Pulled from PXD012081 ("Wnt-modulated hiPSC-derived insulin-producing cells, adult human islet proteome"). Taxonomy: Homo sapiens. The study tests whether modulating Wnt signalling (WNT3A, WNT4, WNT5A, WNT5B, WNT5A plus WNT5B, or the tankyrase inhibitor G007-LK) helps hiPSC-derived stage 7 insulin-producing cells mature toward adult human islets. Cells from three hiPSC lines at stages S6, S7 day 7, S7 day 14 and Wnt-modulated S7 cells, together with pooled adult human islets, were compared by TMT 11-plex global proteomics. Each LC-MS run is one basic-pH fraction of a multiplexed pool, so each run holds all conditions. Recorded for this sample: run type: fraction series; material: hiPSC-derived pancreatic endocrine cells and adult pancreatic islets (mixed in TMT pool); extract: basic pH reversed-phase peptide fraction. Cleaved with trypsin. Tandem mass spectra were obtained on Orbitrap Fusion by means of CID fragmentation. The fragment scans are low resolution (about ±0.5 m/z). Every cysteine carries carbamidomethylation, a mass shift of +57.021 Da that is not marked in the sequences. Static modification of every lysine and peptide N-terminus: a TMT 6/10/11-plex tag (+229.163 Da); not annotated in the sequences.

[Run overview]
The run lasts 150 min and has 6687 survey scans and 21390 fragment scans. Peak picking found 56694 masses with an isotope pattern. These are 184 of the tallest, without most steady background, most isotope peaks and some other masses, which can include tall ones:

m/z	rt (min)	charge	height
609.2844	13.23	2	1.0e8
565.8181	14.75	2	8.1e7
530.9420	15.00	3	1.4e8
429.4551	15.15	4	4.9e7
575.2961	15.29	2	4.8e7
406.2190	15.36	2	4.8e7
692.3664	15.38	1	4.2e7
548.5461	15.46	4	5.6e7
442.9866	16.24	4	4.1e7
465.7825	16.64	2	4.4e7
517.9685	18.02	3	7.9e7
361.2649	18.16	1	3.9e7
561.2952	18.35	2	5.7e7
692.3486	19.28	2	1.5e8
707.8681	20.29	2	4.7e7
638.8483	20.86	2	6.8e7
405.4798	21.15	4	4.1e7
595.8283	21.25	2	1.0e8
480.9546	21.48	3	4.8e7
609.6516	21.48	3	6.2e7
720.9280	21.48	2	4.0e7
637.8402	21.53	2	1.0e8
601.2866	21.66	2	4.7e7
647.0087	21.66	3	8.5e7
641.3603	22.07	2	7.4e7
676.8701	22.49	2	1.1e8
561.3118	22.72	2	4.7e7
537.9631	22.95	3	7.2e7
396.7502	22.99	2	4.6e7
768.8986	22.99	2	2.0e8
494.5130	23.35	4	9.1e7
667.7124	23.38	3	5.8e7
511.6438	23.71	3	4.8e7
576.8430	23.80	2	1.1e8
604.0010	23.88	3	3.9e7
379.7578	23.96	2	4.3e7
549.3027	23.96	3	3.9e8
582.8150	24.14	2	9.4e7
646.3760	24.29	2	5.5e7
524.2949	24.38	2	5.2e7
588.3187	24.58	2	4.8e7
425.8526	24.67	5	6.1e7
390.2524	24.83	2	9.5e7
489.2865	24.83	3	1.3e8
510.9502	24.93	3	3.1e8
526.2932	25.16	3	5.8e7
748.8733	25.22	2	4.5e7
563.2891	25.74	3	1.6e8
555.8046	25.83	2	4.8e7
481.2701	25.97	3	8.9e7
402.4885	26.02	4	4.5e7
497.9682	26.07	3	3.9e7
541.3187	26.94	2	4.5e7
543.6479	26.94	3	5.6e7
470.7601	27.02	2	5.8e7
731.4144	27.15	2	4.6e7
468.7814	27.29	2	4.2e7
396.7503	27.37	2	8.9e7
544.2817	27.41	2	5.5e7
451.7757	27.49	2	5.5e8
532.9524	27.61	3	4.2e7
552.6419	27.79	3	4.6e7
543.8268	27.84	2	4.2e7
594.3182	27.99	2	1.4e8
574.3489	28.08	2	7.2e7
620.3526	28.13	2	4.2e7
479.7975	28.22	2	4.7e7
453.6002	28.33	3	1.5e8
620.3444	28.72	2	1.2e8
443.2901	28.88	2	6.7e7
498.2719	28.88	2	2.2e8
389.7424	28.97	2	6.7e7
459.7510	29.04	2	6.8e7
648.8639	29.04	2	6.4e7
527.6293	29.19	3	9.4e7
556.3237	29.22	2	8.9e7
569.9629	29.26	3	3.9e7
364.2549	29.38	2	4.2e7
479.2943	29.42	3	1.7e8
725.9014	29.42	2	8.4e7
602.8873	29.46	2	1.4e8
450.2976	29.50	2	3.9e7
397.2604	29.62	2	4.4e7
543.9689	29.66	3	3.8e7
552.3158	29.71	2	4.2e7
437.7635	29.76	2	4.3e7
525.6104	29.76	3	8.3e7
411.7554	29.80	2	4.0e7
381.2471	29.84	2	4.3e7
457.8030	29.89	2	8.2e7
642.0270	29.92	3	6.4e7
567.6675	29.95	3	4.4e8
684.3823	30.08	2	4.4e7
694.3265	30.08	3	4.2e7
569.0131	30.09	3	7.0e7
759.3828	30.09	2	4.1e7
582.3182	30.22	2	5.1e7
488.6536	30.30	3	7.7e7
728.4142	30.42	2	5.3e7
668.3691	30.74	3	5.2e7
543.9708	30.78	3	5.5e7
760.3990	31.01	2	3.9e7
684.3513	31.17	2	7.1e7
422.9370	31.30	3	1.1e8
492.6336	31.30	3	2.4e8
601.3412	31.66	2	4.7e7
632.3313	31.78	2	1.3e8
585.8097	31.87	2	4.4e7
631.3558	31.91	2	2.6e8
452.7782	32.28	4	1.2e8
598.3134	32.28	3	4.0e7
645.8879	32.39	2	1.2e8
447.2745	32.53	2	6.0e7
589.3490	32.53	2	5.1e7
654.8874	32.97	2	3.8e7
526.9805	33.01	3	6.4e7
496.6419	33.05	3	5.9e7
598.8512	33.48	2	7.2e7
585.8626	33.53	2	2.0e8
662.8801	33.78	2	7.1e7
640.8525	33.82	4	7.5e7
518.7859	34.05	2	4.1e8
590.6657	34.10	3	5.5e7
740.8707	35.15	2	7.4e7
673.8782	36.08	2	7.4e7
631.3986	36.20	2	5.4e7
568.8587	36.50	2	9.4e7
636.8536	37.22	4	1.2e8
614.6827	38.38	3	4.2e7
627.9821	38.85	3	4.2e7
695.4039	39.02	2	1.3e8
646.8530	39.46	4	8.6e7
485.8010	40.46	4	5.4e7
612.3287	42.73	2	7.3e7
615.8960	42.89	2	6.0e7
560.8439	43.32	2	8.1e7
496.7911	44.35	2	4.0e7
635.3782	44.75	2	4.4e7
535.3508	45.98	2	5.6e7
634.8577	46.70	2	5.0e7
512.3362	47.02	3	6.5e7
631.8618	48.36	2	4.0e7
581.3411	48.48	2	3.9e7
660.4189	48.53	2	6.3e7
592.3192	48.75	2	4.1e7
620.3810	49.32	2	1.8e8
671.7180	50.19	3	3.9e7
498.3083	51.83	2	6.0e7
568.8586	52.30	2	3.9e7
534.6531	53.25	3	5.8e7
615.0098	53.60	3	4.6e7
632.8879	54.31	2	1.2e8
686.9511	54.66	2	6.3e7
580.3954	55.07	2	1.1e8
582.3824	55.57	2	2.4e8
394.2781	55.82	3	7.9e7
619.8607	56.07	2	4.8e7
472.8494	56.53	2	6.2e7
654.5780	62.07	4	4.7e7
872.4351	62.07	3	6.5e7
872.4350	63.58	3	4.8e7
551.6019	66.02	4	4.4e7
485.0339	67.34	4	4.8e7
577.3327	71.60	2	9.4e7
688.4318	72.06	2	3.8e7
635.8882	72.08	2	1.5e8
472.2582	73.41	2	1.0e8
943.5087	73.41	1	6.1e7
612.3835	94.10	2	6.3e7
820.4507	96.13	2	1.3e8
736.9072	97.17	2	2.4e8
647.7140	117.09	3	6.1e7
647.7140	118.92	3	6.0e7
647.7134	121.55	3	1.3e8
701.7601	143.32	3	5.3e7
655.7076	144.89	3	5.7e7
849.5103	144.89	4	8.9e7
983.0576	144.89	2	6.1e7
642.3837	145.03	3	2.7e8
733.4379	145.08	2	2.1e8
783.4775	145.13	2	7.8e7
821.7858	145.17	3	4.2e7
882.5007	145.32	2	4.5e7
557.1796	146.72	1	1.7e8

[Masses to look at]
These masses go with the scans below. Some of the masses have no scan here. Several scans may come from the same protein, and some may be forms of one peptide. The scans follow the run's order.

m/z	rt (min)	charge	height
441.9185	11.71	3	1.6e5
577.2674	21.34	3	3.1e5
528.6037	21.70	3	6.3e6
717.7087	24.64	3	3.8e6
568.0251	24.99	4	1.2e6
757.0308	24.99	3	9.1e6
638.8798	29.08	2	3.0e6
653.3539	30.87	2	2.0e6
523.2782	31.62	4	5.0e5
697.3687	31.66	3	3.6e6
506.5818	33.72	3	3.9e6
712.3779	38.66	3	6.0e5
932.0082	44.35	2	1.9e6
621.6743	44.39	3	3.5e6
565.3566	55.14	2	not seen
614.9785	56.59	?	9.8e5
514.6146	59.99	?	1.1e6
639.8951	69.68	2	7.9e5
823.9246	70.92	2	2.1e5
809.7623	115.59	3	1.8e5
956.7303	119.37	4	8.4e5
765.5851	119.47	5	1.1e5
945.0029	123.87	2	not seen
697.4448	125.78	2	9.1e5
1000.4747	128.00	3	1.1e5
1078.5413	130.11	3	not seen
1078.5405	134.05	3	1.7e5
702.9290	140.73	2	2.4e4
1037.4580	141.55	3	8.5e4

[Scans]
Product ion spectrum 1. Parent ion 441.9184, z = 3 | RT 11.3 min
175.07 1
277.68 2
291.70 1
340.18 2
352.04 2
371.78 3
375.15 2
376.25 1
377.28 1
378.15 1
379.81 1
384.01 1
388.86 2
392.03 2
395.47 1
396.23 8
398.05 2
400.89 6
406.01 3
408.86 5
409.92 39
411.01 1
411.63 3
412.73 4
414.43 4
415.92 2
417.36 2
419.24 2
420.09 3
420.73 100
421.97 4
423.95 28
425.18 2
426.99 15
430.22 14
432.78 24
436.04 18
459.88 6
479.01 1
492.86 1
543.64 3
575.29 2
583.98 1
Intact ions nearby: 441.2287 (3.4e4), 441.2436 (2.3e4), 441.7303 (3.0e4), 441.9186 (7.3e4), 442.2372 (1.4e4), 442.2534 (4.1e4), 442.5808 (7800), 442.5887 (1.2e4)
Peak assignments: 371.78 -> y6++; 420.73 -> y7++; 575.29 -> b8++; 436.04 -> parent-H2O+++
Best match: RPVPPPM(+15.99)ER - 0.75

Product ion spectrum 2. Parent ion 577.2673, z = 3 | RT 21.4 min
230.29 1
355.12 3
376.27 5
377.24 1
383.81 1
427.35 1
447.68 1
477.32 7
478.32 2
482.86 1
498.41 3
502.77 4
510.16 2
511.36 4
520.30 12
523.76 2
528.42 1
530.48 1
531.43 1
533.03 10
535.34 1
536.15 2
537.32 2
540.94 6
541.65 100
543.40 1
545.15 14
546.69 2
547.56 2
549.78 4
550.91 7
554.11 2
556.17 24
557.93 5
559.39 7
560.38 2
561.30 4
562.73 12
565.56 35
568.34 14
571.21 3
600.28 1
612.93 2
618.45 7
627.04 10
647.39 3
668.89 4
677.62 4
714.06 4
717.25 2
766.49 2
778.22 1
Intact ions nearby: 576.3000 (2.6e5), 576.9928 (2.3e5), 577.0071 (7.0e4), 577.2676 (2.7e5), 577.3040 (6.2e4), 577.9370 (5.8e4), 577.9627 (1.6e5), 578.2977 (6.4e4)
Peak assignments: 618.45 -> y5
Best match: GM(+15.99)TCASCVSNIER - 0.90

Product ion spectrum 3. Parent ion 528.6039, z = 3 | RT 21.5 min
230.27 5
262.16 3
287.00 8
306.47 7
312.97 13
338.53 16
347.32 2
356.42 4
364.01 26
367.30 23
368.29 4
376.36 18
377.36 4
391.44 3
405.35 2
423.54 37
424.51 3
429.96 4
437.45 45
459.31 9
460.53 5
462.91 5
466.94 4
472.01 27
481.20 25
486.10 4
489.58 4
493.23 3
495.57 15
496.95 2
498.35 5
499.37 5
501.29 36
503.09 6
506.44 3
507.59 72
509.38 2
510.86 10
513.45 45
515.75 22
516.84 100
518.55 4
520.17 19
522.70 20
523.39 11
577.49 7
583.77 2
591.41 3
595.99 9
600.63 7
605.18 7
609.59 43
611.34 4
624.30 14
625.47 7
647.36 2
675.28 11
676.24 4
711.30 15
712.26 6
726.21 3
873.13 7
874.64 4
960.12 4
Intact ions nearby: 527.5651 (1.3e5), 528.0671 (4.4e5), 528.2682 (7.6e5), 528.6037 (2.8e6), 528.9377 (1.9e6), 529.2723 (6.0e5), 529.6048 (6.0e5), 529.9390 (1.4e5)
Peak assignments: 376.36 -> y1; 523.39 -> y2; 624.30 -> y3; 312.97 -> y3++; 356.42 -> y4++; 429.96 -> y5++; 609.59 -> y8++; 367.30 -> b1; 611.34 -> b3; 364.01 -> b4++; 437.45 -> b5++; 481.20 -> b6++; 472.01 -> b6-H2O++; 595.99 -> b8-H2O++; 368.29 -> b1 13C; 377.36 -> y1 13C; 625.47 -> y3 13C
Best match: HPM(+15.99)DFSTM(+15.99)K - 0.99

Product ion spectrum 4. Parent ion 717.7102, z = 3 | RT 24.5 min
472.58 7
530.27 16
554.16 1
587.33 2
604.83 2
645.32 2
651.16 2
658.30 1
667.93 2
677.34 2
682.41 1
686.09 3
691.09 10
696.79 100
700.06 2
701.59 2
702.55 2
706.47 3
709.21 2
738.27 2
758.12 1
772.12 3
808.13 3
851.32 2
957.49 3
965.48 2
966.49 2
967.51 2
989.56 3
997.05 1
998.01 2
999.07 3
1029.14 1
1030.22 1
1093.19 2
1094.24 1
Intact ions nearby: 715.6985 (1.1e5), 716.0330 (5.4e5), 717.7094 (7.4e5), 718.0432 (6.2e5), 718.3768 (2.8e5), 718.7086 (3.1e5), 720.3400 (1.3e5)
Peak assignments: 604.83 -> y10++; 472.58 -> b4++; 530.27 -> b5++; 651.16 -> b7++; 772.12 -> b9++; 706.47 -> b8-H2O++
Best match: QIKDDNQEIASM(+15.99)ER - 0.90

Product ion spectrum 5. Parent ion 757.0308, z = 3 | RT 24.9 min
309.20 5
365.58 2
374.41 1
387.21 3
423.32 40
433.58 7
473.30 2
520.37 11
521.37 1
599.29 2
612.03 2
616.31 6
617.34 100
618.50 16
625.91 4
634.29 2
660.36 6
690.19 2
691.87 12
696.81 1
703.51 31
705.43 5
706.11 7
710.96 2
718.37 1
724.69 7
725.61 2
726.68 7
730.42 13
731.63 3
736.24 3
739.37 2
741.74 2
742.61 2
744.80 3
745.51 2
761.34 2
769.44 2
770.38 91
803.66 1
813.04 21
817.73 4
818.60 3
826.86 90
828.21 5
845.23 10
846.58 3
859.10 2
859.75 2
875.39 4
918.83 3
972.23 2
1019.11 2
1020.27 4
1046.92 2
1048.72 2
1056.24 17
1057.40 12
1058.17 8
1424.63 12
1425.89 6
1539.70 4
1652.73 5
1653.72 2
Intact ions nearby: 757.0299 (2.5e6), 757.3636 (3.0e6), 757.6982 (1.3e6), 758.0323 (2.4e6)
Peak assignments: 520.37 -> y3; 617.34 -> y4; 309.20 -> y4++; 1424.63 -> y11; 473.30 -> b2; 845.23 -> b5; 423.32 -> b5++; 625.91 -> b9++; 1652.73 -> b12; 826.86 -> b12++; 875.39 -> b13++; 918.83 -> b14++; 599.29 -> y4-H2O; 616.31 -> b3-NH3; 730.42 -> y5 or b4; 770.38 -> y12++ or b11++; 521.37 -> y3 13C; 618.50 -> y4 13C; 1653.72 -> b12 13C
Best match: SRCPDGSTCCELPSGK - 0.99

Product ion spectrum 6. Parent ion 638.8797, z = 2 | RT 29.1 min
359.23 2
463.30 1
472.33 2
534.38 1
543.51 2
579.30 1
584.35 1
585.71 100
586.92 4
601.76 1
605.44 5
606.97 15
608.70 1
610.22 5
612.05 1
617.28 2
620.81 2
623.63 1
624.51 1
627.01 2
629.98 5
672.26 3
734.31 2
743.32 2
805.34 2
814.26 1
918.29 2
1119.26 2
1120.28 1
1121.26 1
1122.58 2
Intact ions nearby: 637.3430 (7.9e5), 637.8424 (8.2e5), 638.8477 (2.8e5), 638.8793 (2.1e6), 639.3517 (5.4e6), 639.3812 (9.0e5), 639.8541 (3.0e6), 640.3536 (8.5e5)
Peak assignments: 605.44 -> y4; 543.51 -> b3; 672.26 -> b4; 629.98 -> parent-H2O++
Best match: ELAEAASK - 0.90

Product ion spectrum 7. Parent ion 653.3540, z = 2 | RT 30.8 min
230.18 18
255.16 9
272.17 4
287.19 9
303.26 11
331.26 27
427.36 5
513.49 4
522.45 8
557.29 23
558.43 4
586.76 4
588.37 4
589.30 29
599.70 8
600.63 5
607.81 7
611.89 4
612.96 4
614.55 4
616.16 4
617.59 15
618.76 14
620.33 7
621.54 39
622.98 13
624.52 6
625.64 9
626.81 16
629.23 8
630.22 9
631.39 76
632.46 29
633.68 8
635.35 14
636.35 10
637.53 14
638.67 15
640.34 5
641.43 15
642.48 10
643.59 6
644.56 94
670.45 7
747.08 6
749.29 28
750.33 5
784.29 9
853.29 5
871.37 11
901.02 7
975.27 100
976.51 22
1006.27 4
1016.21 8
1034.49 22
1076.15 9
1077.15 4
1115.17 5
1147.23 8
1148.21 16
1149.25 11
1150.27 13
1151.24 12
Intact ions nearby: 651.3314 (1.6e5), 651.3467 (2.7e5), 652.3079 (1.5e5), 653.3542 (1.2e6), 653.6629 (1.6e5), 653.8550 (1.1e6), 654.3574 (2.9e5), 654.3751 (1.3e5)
Peak assignments: 272.17 -> y2; 749.29 -> y6; 975.27 -> y8; 331.26 -> b1; 557.29 -> b3; 670.45 -> b4; 784.29 -> b5; 871.37 -> b6; 1034.49 -> b7; 255.16 -> y2-NH3; 853.29 -> b6-H2O; 303.26 -> a1; 644.56 -> parent-H2O++; 558.43 -> b3 13C; 750.33 -> y6 13C
Best match: TPELNSYPR - 0.99

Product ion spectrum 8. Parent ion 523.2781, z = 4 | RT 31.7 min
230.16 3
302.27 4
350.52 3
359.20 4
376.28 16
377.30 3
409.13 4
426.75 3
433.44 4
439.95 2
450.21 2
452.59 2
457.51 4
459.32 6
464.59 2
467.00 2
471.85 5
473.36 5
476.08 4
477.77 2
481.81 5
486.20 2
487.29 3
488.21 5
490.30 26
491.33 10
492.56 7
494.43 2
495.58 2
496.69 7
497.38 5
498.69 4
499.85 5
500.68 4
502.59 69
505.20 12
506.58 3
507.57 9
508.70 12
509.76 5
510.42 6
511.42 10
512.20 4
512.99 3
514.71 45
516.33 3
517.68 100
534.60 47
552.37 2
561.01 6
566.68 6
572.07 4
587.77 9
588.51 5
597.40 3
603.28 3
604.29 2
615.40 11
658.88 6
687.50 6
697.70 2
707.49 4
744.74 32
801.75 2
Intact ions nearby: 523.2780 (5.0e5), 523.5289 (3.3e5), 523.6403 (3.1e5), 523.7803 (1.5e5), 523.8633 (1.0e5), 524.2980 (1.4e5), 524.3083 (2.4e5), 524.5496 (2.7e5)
Peak assignments: 376.28 -> y1; 490.30 -> y2; 511.42 -> y7++; 615.40 -> b9++; 744.74 -> b12++; 587.77 -> y9-NH3++ or y9-H2O++; 491.33 -> y2 13C
Best match: M(+15.99)GQHSLVACSGNLNK - 0.99

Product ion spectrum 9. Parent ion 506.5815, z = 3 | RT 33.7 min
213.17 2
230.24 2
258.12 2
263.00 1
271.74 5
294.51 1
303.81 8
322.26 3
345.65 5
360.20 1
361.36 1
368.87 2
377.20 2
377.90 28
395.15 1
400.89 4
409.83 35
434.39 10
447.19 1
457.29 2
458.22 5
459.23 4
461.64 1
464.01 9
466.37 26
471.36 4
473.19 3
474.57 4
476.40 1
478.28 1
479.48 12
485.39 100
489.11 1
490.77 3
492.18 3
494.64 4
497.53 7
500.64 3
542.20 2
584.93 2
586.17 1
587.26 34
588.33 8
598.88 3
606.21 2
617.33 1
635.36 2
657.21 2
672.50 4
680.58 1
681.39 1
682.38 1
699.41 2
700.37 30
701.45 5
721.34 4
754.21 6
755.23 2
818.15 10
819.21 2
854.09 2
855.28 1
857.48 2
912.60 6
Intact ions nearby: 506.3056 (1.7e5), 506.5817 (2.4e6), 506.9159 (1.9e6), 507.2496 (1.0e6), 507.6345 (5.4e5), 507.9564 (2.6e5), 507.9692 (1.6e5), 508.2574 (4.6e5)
Peak assignments: 322.26 -> y2; 606.21 -> y4; 303.81 -> y4++; 721.34 -> y5; 818.15 -> y6; 409.83 -> y6++; 466.37 -> y7++; 458.22 -> b2; 700.37 -> b4; 912.60 -> b6; 598.88 -> b8++; 587.26 -> b3 or y9++; 701.45 -> b4 13C; 819.21 -> y6 13C
Best match: DLELPDM(+15.99)HM(+15.99)R - 0.99

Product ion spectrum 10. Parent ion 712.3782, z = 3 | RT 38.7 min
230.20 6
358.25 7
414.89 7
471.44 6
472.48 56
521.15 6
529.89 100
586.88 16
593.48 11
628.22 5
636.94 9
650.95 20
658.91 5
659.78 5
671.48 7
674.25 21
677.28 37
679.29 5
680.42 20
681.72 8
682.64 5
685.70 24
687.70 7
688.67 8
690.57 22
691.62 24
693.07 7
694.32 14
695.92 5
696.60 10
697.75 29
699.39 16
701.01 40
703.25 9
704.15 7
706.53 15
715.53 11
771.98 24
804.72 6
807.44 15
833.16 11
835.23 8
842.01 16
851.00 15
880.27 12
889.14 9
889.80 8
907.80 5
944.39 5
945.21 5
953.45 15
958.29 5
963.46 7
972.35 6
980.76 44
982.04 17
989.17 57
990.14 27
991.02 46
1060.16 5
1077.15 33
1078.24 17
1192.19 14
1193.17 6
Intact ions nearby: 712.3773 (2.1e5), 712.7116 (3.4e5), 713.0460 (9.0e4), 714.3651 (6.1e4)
Compared with scan 4, the neutral mass is about 16.00 Da lighter. Recurring here: that scan's b4++, b5++, b7++ and b9++.
Peak assignments: 835.23 -> y7; 963.46 -> y8; 833.16 -> y12++; 889.80 -> y13++; 358.25 -> b1; 471.44 -> b2; 414.89 -> b3++; 472.48 -> b4++; 529.89 -> b5++; 586.88 -> b6++; 650.95 -> b7++; 715.53 -> b8++; 771.98 -> b9++; 807.44 -> b10++; 851.00 -> b11++; 980.76 -> b13++; 842.01 -> b11-H2O++; 593.48 -> y13+++ or y5
Best match: QIKDDNQEIASMER - 0.99

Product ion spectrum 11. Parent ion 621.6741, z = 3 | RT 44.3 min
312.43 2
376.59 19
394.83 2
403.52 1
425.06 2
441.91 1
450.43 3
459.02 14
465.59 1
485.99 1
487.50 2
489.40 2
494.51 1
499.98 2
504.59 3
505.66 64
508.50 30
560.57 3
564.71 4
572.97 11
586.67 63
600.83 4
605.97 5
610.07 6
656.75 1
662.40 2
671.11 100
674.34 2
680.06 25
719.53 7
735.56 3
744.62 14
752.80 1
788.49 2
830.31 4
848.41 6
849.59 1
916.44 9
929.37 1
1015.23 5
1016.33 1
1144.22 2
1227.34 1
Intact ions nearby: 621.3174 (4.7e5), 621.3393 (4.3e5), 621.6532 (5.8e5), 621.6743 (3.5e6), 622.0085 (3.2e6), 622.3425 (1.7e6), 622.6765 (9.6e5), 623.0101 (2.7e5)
Peak assignments: 376.59 -> y1; 505.66 -> y2; 719.53 -> y4; 848.41 -> y5; 560.57 -> b3; 394.83 -> b5++; 916.44 -> b6; 459.02 -> b6++; 508.50 -> b7++; 572.97 -> b8++; 680.06 -> b10++; 744.62 -> b11++; 586.67 -> y8-H2O++; 671.11 -> b10-H2O++; 735.56 -> b11-H2O++; 849.59 -> y5 13C
Best match: CVANNQVETLEK - 0.99

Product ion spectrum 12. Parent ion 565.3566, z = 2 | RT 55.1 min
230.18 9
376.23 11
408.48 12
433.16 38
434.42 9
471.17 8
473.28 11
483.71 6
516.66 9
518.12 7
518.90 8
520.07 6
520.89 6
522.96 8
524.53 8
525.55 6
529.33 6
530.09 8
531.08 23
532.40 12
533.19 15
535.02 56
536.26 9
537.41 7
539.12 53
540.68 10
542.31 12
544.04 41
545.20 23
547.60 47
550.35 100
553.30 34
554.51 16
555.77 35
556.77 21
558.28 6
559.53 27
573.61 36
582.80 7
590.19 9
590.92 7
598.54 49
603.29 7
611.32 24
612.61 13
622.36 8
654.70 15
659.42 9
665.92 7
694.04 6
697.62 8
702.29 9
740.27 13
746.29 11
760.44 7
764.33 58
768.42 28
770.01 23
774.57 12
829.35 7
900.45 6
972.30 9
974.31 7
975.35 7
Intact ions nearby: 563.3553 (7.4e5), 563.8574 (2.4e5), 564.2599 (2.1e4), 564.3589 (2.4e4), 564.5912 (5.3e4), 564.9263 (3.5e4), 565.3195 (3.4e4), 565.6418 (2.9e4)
Peak assignments: no ion series assigned
Best match: unassigned

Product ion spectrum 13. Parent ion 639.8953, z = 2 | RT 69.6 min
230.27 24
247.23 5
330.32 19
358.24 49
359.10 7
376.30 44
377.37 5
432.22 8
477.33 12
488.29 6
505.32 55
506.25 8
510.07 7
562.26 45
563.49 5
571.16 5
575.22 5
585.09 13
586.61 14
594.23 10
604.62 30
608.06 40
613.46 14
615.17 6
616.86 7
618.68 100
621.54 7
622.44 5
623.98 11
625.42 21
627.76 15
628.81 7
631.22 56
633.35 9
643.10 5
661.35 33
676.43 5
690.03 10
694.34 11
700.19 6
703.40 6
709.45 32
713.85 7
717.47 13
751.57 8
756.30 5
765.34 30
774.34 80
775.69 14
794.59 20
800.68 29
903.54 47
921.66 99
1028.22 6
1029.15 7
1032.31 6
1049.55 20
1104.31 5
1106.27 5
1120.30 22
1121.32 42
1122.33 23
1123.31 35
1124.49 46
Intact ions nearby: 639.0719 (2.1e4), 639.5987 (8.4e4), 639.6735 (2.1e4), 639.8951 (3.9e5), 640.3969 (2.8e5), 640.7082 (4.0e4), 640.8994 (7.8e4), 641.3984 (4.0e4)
Peak assignments: 376.30 -> y1; 717.47 -> y4; 921.66 -> y6; 358.24 -> b1; 562.26 -> b3; 661.35 -> b4; 903.54 -> b6; 330.32 -> a1; 477.33 -> a2; 505.32 -> y2 or b2; 774.34 -> y5 or b5; 631.22 -> parent-H2O++; 359.10 -> b1 13C; 377.37 -> y1 13C
Best match: QFGVLEK - 0.99

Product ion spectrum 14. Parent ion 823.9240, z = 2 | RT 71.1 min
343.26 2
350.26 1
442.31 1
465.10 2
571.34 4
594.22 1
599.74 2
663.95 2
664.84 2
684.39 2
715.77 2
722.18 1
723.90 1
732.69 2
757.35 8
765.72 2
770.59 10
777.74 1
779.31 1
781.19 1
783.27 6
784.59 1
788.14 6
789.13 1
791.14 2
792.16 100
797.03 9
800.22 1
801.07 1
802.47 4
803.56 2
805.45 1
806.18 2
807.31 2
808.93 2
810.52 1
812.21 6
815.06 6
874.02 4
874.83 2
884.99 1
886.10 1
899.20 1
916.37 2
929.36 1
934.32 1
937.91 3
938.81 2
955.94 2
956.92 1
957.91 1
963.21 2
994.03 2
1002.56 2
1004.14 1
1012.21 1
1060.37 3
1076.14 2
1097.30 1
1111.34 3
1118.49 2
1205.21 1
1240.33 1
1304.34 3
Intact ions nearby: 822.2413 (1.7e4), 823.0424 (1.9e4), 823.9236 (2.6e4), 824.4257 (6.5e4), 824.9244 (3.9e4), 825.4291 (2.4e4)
Peak assignments: 963.21 -> y7; 1304.34 -> y10; 571.34 -> b3; 916.37 -> b6-H2O
Best match: IVEISYYNM(+15.99)NR - 0.90

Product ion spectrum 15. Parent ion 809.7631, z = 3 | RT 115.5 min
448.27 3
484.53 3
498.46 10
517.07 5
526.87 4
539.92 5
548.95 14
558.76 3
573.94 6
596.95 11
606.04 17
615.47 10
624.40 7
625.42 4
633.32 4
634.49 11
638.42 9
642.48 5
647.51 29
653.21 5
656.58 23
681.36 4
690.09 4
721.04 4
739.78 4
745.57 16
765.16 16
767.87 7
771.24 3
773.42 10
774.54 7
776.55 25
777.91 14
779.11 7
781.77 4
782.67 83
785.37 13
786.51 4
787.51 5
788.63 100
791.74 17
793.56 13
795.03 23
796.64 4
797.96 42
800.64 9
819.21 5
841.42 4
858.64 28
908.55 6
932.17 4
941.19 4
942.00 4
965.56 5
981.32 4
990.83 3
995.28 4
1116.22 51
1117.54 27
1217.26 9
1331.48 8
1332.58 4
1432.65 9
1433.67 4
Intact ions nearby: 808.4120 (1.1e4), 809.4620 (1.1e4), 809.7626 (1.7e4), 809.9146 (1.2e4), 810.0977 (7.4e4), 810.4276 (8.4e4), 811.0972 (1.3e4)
Peak assignments: 448.27 -> y3; 819.21 -> y6; 1116.22 -> y9; 558.76 -> y9++; 1331.48 -> y11; 1432.65 -> y12; 785.37 -> y13++; 745.57 -> b5; 858.64 -> b6; 498.46 -> b7++; 548.95 -> b8++; 606.04 -> b9++; 656.58 -> b10++; 776.55 -> y13-H2O++; 596.95 -> b9-H2O++; 647.51 -> b10-H2O++; 1332.58 -> y11 13C; 1433.67 -> y12 13C
Best match: LM(+15.99)AALLHTNTPSINQELCR - 0.99

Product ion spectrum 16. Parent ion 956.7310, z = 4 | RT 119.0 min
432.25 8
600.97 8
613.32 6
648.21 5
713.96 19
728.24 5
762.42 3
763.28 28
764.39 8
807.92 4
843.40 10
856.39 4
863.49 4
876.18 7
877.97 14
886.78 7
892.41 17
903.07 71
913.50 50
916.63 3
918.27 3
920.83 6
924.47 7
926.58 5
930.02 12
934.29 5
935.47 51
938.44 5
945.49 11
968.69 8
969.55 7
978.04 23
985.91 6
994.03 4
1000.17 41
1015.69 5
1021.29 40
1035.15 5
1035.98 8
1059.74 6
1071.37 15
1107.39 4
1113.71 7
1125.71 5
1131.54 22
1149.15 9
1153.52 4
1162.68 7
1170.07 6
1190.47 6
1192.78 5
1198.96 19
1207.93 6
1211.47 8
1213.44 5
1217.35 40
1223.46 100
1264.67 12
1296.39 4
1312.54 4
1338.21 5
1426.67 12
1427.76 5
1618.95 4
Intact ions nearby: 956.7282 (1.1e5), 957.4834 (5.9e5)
Peak assignments: 613.32 -> y4; 843.40 -> y6; 600.97 -> y7++; 1426.67 -> y9; 713.96 -> y9++; 807.92 -> y11++; 913.50 -> y13++; 978.04 -> y14++; 1035.98 -> y15++; 1264.67 -> y17++; 1338.21 -> y18++; 892.41 -> y18+++; 930.02 -> y19+++; 1021.29 -> y21+++; 432.25 -> b2; 648.21 -> b4; 763.28 -> b5; 877.97 -> b11++; 935.47 -> b12++; 1000.17 -> b13++; 1149.15 -> b16++; 1071.37 -> b22+++; 1217.35 -> b25+++; 1131.54 -> b8-H2O or y24+++; 764.39 -> b5 13C; 1427.76 -> y9 13C
Best match: SDSEDICLFTKDEPNSTPEKTEQFYR - 0.99

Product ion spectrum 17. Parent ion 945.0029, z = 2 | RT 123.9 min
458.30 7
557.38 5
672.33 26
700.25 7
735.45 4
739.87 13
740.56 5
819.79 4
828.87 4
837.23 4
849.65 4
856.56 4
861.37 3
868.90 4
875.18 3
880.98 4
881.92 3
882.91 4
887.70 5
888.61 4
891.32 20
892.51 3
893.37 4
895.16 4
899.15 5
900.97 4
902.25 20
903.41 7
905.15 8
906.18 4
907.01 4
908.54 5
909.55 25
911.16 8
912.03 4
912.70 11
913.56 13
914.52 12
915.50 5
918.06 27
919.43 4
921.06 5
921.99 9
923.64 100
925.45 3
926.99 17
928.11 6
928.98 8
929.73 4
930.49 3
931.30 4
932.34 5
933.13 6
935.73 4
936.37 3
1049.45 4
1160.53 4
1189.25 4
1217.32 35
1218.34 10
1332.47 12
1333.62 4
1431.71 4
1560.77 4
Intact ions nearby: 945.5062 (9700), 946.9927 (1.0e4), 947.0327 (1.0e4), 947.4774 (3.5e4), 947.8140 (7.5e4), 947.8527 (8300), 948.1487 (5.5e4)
Peak assignments: 700.25 -> y7; 1160.53 -> y11; 1217.32 -> y12; 1332.47 -> y13; 1431.71 -> y14; 1560.77 -> y15; 458.30 -> b2; 557.38 -> b3; 672.33 -> b4; 911.16 -> b7-H2O; 912.03 -> b7-H2O 13C; 1218.34 -> y12 13C; 1333.62 -> y13 13C
Best match: VEVDGSIMEGGGQILR - 0.90

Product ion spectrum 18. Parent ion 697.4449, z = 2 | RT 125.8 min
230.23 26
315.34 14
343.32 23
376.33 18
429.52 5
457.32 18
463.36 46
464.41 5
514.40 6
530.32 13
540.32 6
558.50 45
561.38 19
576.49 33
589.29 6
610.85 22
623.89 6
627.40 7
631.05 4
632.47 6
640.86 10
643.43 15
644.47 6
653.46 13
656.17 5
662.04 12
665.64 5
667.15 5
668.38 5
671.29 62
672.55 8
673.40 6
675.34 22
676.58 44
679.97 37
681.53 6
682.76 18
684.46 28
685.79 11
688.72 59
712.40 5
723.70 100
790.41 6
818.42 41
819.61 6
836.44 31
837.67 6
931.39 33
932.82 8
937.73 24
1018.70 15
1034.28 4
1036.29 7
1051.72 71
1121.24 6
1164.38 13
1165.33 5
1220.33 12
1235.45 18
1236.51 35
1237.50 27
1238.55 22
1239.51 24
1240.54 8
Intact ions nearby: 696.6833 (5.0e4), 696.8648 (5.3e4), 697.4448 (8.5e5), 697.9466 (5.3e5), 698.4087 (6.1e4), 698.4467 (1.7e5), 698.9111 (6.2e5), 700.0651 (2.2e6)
Peak assignments: 376.33 -> y1; 463.36 -> y2; 576.49 -> y3; 723.70 -> y4; 836.44 -> y5; 937.73 -> y6; 1051.72 -> y7; 343.32 -> b1; 457.32 -> b2; 558.50 -> b3; 671.29 -> b4; 818.42 -> b5; 931.39 -> b6; 1018.70 -> b7; 540.32 -> b3-H2O; 653.46 -> b4-H2O; 315.34 -> a1; 429.52 -> a2; 530.32 -> a3; 643.43 -> a4; 688.72 -> parent-H2O++; 464.41 -> y2 13C
Best match: INTIFISK - 0.99

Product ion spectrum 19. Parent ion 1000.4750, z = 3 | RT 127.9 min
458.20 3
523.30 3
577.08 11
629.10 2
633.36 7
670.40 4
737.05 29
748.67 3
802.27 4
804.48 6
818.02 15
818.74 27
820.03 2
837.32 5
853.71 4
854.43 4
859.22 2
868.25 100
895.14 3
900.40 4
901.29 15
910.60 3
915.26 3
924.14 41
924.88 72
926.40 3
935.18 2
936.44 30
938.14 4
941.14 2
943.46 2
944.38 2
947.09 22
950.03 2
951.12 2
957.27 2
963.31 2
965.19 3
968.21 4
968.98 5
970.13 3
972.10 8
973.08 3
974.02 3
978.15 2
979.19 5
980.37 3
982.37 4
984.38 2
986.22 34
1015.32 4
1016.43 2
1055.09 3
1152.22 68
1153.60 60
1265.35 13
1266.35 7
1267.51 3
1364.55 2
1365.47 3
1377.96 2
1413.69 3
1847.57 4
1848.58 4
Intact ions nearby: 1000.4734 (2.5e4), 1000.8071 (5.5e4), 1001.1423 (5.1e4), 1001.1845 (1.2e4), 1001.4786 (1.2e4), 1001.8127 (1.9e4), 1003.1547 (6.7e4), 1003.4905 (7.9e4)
Peak assignments: 895.14 -> y8; 1055.09 -> y9; 1152.22 -> y10; 577.08 -> y10++; 1265.35 -> y11; 1364.55 -> y12; 523.30 -> b3; 737.05 -> b11++; 818.74 -> b12++; 868.25 -> b13++; 1847.57 -> b14; 924.88 -> b14++; 1266.35 -> y11 13C; 1848.58 -> b14 13C
Best match: GVHPDQETYTDYVIPCFDSVNSAR - 0.90

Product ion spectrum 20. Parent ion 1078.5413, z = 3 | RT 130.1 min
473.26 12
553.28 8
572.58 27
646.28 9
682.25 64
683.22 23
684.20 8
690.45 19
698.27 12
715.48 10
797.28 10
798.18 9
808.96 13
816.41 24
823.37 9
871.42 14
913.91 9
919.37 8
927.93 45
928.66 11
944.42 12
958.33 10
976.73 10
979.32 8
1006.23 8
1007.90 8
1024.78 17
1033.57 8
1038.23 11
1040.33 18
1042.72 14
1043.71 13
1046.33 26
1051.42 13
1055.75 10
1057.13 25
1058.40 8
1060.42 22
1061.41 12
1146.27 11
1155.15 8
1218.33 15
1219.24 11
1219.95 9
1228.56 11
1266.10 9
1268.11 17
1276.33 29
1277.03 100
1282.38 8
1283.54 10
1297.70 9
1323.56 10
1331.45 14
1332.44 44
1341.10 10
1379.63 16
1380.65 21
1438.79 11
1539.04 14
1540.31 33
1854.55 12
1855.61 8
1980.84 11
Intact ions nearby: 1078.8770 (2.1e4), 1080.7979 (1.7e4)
Peak assignments: 553.28 -> y4; 682.25 -> y5; 797.28 -> y6; 944.42 -> y7; 1282.38 -> y10; 1379.63 -> y11; 690.45 -> y11++; 1283.54 -> y22++; 473.26 -> b2; 1323.56 -> b10; 823.37 -> b13++; 871.42 -> b14++; 927.93 -> b15++; 976.73 -> b16++; 1277.03 -> b21++; 1341.10 -> b22++; 1332.44 -> b22-H2O++; 1040.33 -> y18++ or y8-NH3; 683.22 -> y5 13C
Best match: ENVPENSRPATGYPLPPQIFN(+0.98)ESQYR - 0.98

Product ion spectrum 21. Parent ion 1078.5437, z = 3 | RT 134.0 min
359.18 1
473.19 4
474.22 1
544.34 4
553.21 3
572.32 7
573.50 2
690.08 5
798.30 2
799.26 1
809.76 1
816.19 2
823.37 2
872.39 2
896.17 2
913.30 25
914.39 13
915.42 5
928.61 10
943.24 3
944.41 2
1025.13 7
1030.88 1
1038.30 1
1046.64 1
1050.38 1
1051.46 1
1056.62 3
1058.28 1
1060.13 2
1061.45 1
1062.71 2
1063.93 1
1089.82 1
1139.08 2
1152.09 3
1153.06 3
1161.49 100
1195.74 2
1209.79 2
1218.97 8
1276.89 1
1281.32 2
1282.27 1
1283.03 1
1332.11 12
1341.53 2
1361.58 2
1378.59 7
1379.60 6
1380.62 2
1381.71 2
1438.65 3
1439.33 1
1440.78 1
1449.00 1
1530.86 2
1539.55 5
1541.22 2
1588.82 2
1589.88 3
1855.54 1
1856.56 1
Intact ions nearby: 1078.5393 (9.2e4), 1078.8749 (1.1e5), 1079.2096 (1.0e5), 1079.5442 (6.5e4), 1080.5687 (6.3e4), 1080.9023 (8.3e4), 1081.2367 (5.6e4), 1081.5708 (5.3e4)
The same precursor as scan 20, but 4 min later. A modification may sit on another residue here, which would move the fragments between the two sites. Shared peaks include scan 20's b2, b13++, y4 and y11++.
Peak assignments: 553.21 -> y4; 943.24 -> y7; 1056.62 -> y8; 1378.59 -> y11; 690.08 -> y11++; 1588.82 -> y13; 1161.49 -> y20++; 1438.65 -> y25++; 473.19 -> b2; 572.32 -> b3; 798.30 -> b5; 913.30 -> b6; 823.37 -> b13++; 928.61 -> b15++; 1361.58 -> y11-NH3; 1152.09 -> y20-H2O++; 544.34 -> a3; 1332.11 -> y23++ or b22-H2O++; 474.22 -> b2 13C; 573.50 -> b3 13C; 799.26 -> b5 13C; 914.39 -> b6 13C; 944.41 -> y7 13C; 1379.60 -> y11 13C
Best match: ENVPEN(+0.98)SRPATGYPLPPQIFNESQYR - 0.98

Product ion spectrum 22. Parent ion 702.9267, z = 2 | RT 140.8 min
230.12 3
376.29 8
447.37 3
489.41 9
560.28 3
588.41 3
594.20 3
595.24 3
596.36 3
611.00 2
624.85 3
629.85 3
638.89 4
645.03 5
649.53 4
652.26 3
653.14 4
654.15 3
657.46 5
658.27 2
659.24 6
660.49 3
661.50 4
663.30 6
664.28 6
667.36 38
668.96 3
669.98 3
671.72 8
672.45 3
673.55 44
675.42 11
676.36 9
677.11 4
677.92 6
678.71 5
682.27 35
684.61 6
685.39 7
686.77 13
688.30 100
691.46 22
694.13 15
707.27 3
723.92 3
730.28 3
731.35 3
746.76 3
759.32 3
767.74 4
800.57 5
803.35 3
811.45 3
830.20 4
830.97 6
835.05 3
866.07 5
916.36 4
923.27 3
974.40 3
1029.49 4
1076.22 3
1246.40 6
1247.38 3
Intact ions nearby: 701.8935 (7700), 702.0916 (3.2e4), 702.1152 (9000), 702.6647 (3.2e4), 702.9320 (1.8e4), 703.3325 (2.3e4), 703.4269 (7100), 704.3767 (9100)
Peak assignments: 376.29 -> y1; 489.41 -> y2; 588.41 -> y3; 675.42 -> y4; 730.28 -> b5; 916.36 -> b7; 1029.49 -> b8; 657.46 -> y4-H2O; 694.13 -> parent-H2O++; 658.27 -> y4-H2O 13C
Best match: GSIDQSVLK - 0.70

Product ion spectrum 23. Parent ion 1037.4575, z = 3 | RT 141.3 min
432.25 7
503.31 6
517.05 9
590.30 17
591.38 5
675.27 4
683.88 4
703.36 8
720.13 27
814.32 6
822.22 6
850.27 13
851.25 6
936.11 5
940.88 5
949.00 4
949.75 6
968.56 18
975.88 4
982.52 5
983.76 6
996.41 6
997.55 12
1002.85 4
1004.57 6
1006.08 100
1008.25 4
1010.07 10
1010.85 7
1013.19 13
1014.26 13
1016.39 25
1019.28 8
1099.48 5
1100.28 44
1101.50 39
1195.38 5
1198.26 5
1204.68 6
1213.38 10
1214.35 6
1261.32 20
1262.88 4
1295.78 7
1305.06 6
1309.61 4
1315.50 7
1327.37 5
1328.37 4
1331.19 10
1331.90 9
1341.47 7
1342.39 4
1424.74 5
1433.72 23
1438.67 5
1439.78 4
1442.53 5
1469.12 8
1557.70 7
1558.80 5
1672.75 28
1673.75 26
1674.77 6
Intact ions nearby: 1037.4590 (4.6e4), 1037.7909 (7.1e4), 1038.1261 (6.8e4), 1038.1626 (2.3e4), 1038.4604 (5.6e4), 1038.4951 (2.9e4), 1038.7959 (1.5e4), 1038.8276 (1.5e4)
Peak assignments: 432.25 -> y3; 503.31 -> y4; 590.30 -> y5; 703.36 -> y6; 850.27 -> y7; 1013.19 -> y8; 1100.28 -> y9; 1213.38 -> y10; 1341.47 -> y11; 1438.67 -> y12; 720.13 -> y12++; 675.27 -> b4; 822.22 -> b5; 1198.26 -> b8; 1327.37 -> b9; 1442.53 -> b10; 1557.70 -> b11; 1672.75 -> b12; 1006.08 -> b15++; 1204.68 -> b18++; 1261.32 -> b19++; 1469.12 -> b23++; 996.41 -> y8-NH3; 1309.61 -> b9-H2O; 1331.19 -> b21-H2O++; 591.38 -> y5 13C; 851.25 -> y7 13C; 1214.35 -> y10 13C; 1328.37 -> b9 13C; 1342.39 -> y11 13C; 1439.78 -> y12 13C; 1558.80 -> b11 13C; 1673.75 -> b12 13C
Best match: TQTDFNDM(+15.99)EDDDPQISYM(+15.99)ISAWAR - 0.99

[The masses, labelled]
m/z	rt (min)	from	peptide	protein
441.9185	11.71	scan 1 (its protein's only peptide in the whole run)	RPVPPPM(+15.99)ER (uncertain)	FUT11, if the peptide is right (rests on one peptide)
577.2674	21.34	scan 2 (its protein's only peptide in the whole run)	GM(+15.99)TCASCVSNIER	ATP7B (rests on one peptide)
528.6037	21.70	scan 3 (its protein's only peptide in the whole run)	HPM(+15.99)DFSTM(+15.99)K	BRD7 (rests on one peptide)
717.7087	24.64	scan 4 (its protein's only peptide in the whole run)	QIKDDNQEIASM(+15.99)ER	IFT74 (rests on one peptide)
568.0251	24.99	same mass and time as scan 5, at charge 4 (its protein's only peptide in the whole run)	SRCPDGSTCCELPSGK	GRN (rests on one peptide)
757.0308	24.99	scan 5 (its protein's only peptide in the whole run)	SRCPDGSTCCELPSGK	GRN (rests on one peptide)
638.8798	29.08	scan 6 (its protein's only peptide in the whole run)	ELAEAASK	PPHLN1 (or a close relative) (rests on one peptide)
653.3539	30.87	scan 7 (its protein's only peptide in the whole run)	TPELNSYPR	KSR1 (rests on one peptide)
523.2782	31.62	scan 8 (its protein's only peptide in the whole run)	M(+15.99)GQHSLVACSGNLNK	PARP2 (rests on one peptide)
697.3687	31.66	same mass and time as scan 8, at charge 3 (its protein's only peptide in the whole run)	M(+15.99)GQHSLVACSGNLNK	PARP2 (rests on one peptide)
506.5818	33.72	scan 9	DLELPDM(+15.99)HM(+15.99)R	PHC2
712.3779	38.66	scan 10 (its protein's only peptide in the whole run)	QIKDDNQEIASMER	IFT74 (rests on one peptide)
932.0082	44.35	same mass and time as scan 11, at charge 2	CVANNQVETLEK	LRPPRC
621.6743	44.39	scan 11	CVANNQVETLEK	LRPPRC
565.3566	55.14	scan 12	unassigned	-
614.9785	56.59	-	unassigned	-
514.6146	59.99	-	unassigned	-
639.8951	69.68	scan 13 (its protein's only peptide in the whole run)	QFGVLEK	POGK (rests on one peptide)
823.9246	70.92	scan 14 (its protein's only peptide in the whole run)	IVEISYYNM(+15.99)NR	ARFGEF2 (rests on one peptide)
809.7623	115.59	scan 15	LM(+15.99)AALLHTNTPSINQELCR	PPP6R2
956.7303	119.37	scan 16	SDSEDICLFTKDEPNSTPEKTEQFYR	RSL1D1
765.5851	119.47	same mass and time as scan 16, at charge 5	SDSEDICLFTKDEPNSTPEKTEQFYR	RSL1D1
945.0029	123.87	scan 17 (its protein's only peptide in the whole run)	VEVDGSIMEGGGQILR	RTCA (rests on one peptide)
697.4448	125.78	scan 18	INTIFISK	ERCC3
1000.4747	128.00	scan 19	GVHPDQETYTDYVIPCFDSVNSAR	LRPPRC
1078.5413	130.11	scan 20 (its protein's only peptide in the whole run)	ENVPENSRPATGYPLPPQIFN(+0.98)ESQYR	SH3BGRL (rests on one peptide)
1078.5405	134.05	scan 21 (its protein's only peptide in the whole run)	ENVPEN(+0.98)SRPATGYPLPPQIFNESQYR	SH3BGRL (rests on one peptide)
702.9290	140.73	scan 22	GSIDQSVLK (uncertain)	-
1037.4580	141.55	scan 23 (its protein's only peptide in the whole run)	TQTDFNDM(+15.99)EDDDPQISYM(+15.99)ISAWAR	IPO5 (rests on one peptide)

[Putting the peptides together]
- Scans 11 and 19: 2 peptides of Leucine-rich PPR motif-containing protein, mitochondrial (LRPPRC, P42704). These scans cover residues 469-492 and 930-941 of its 1394 residues.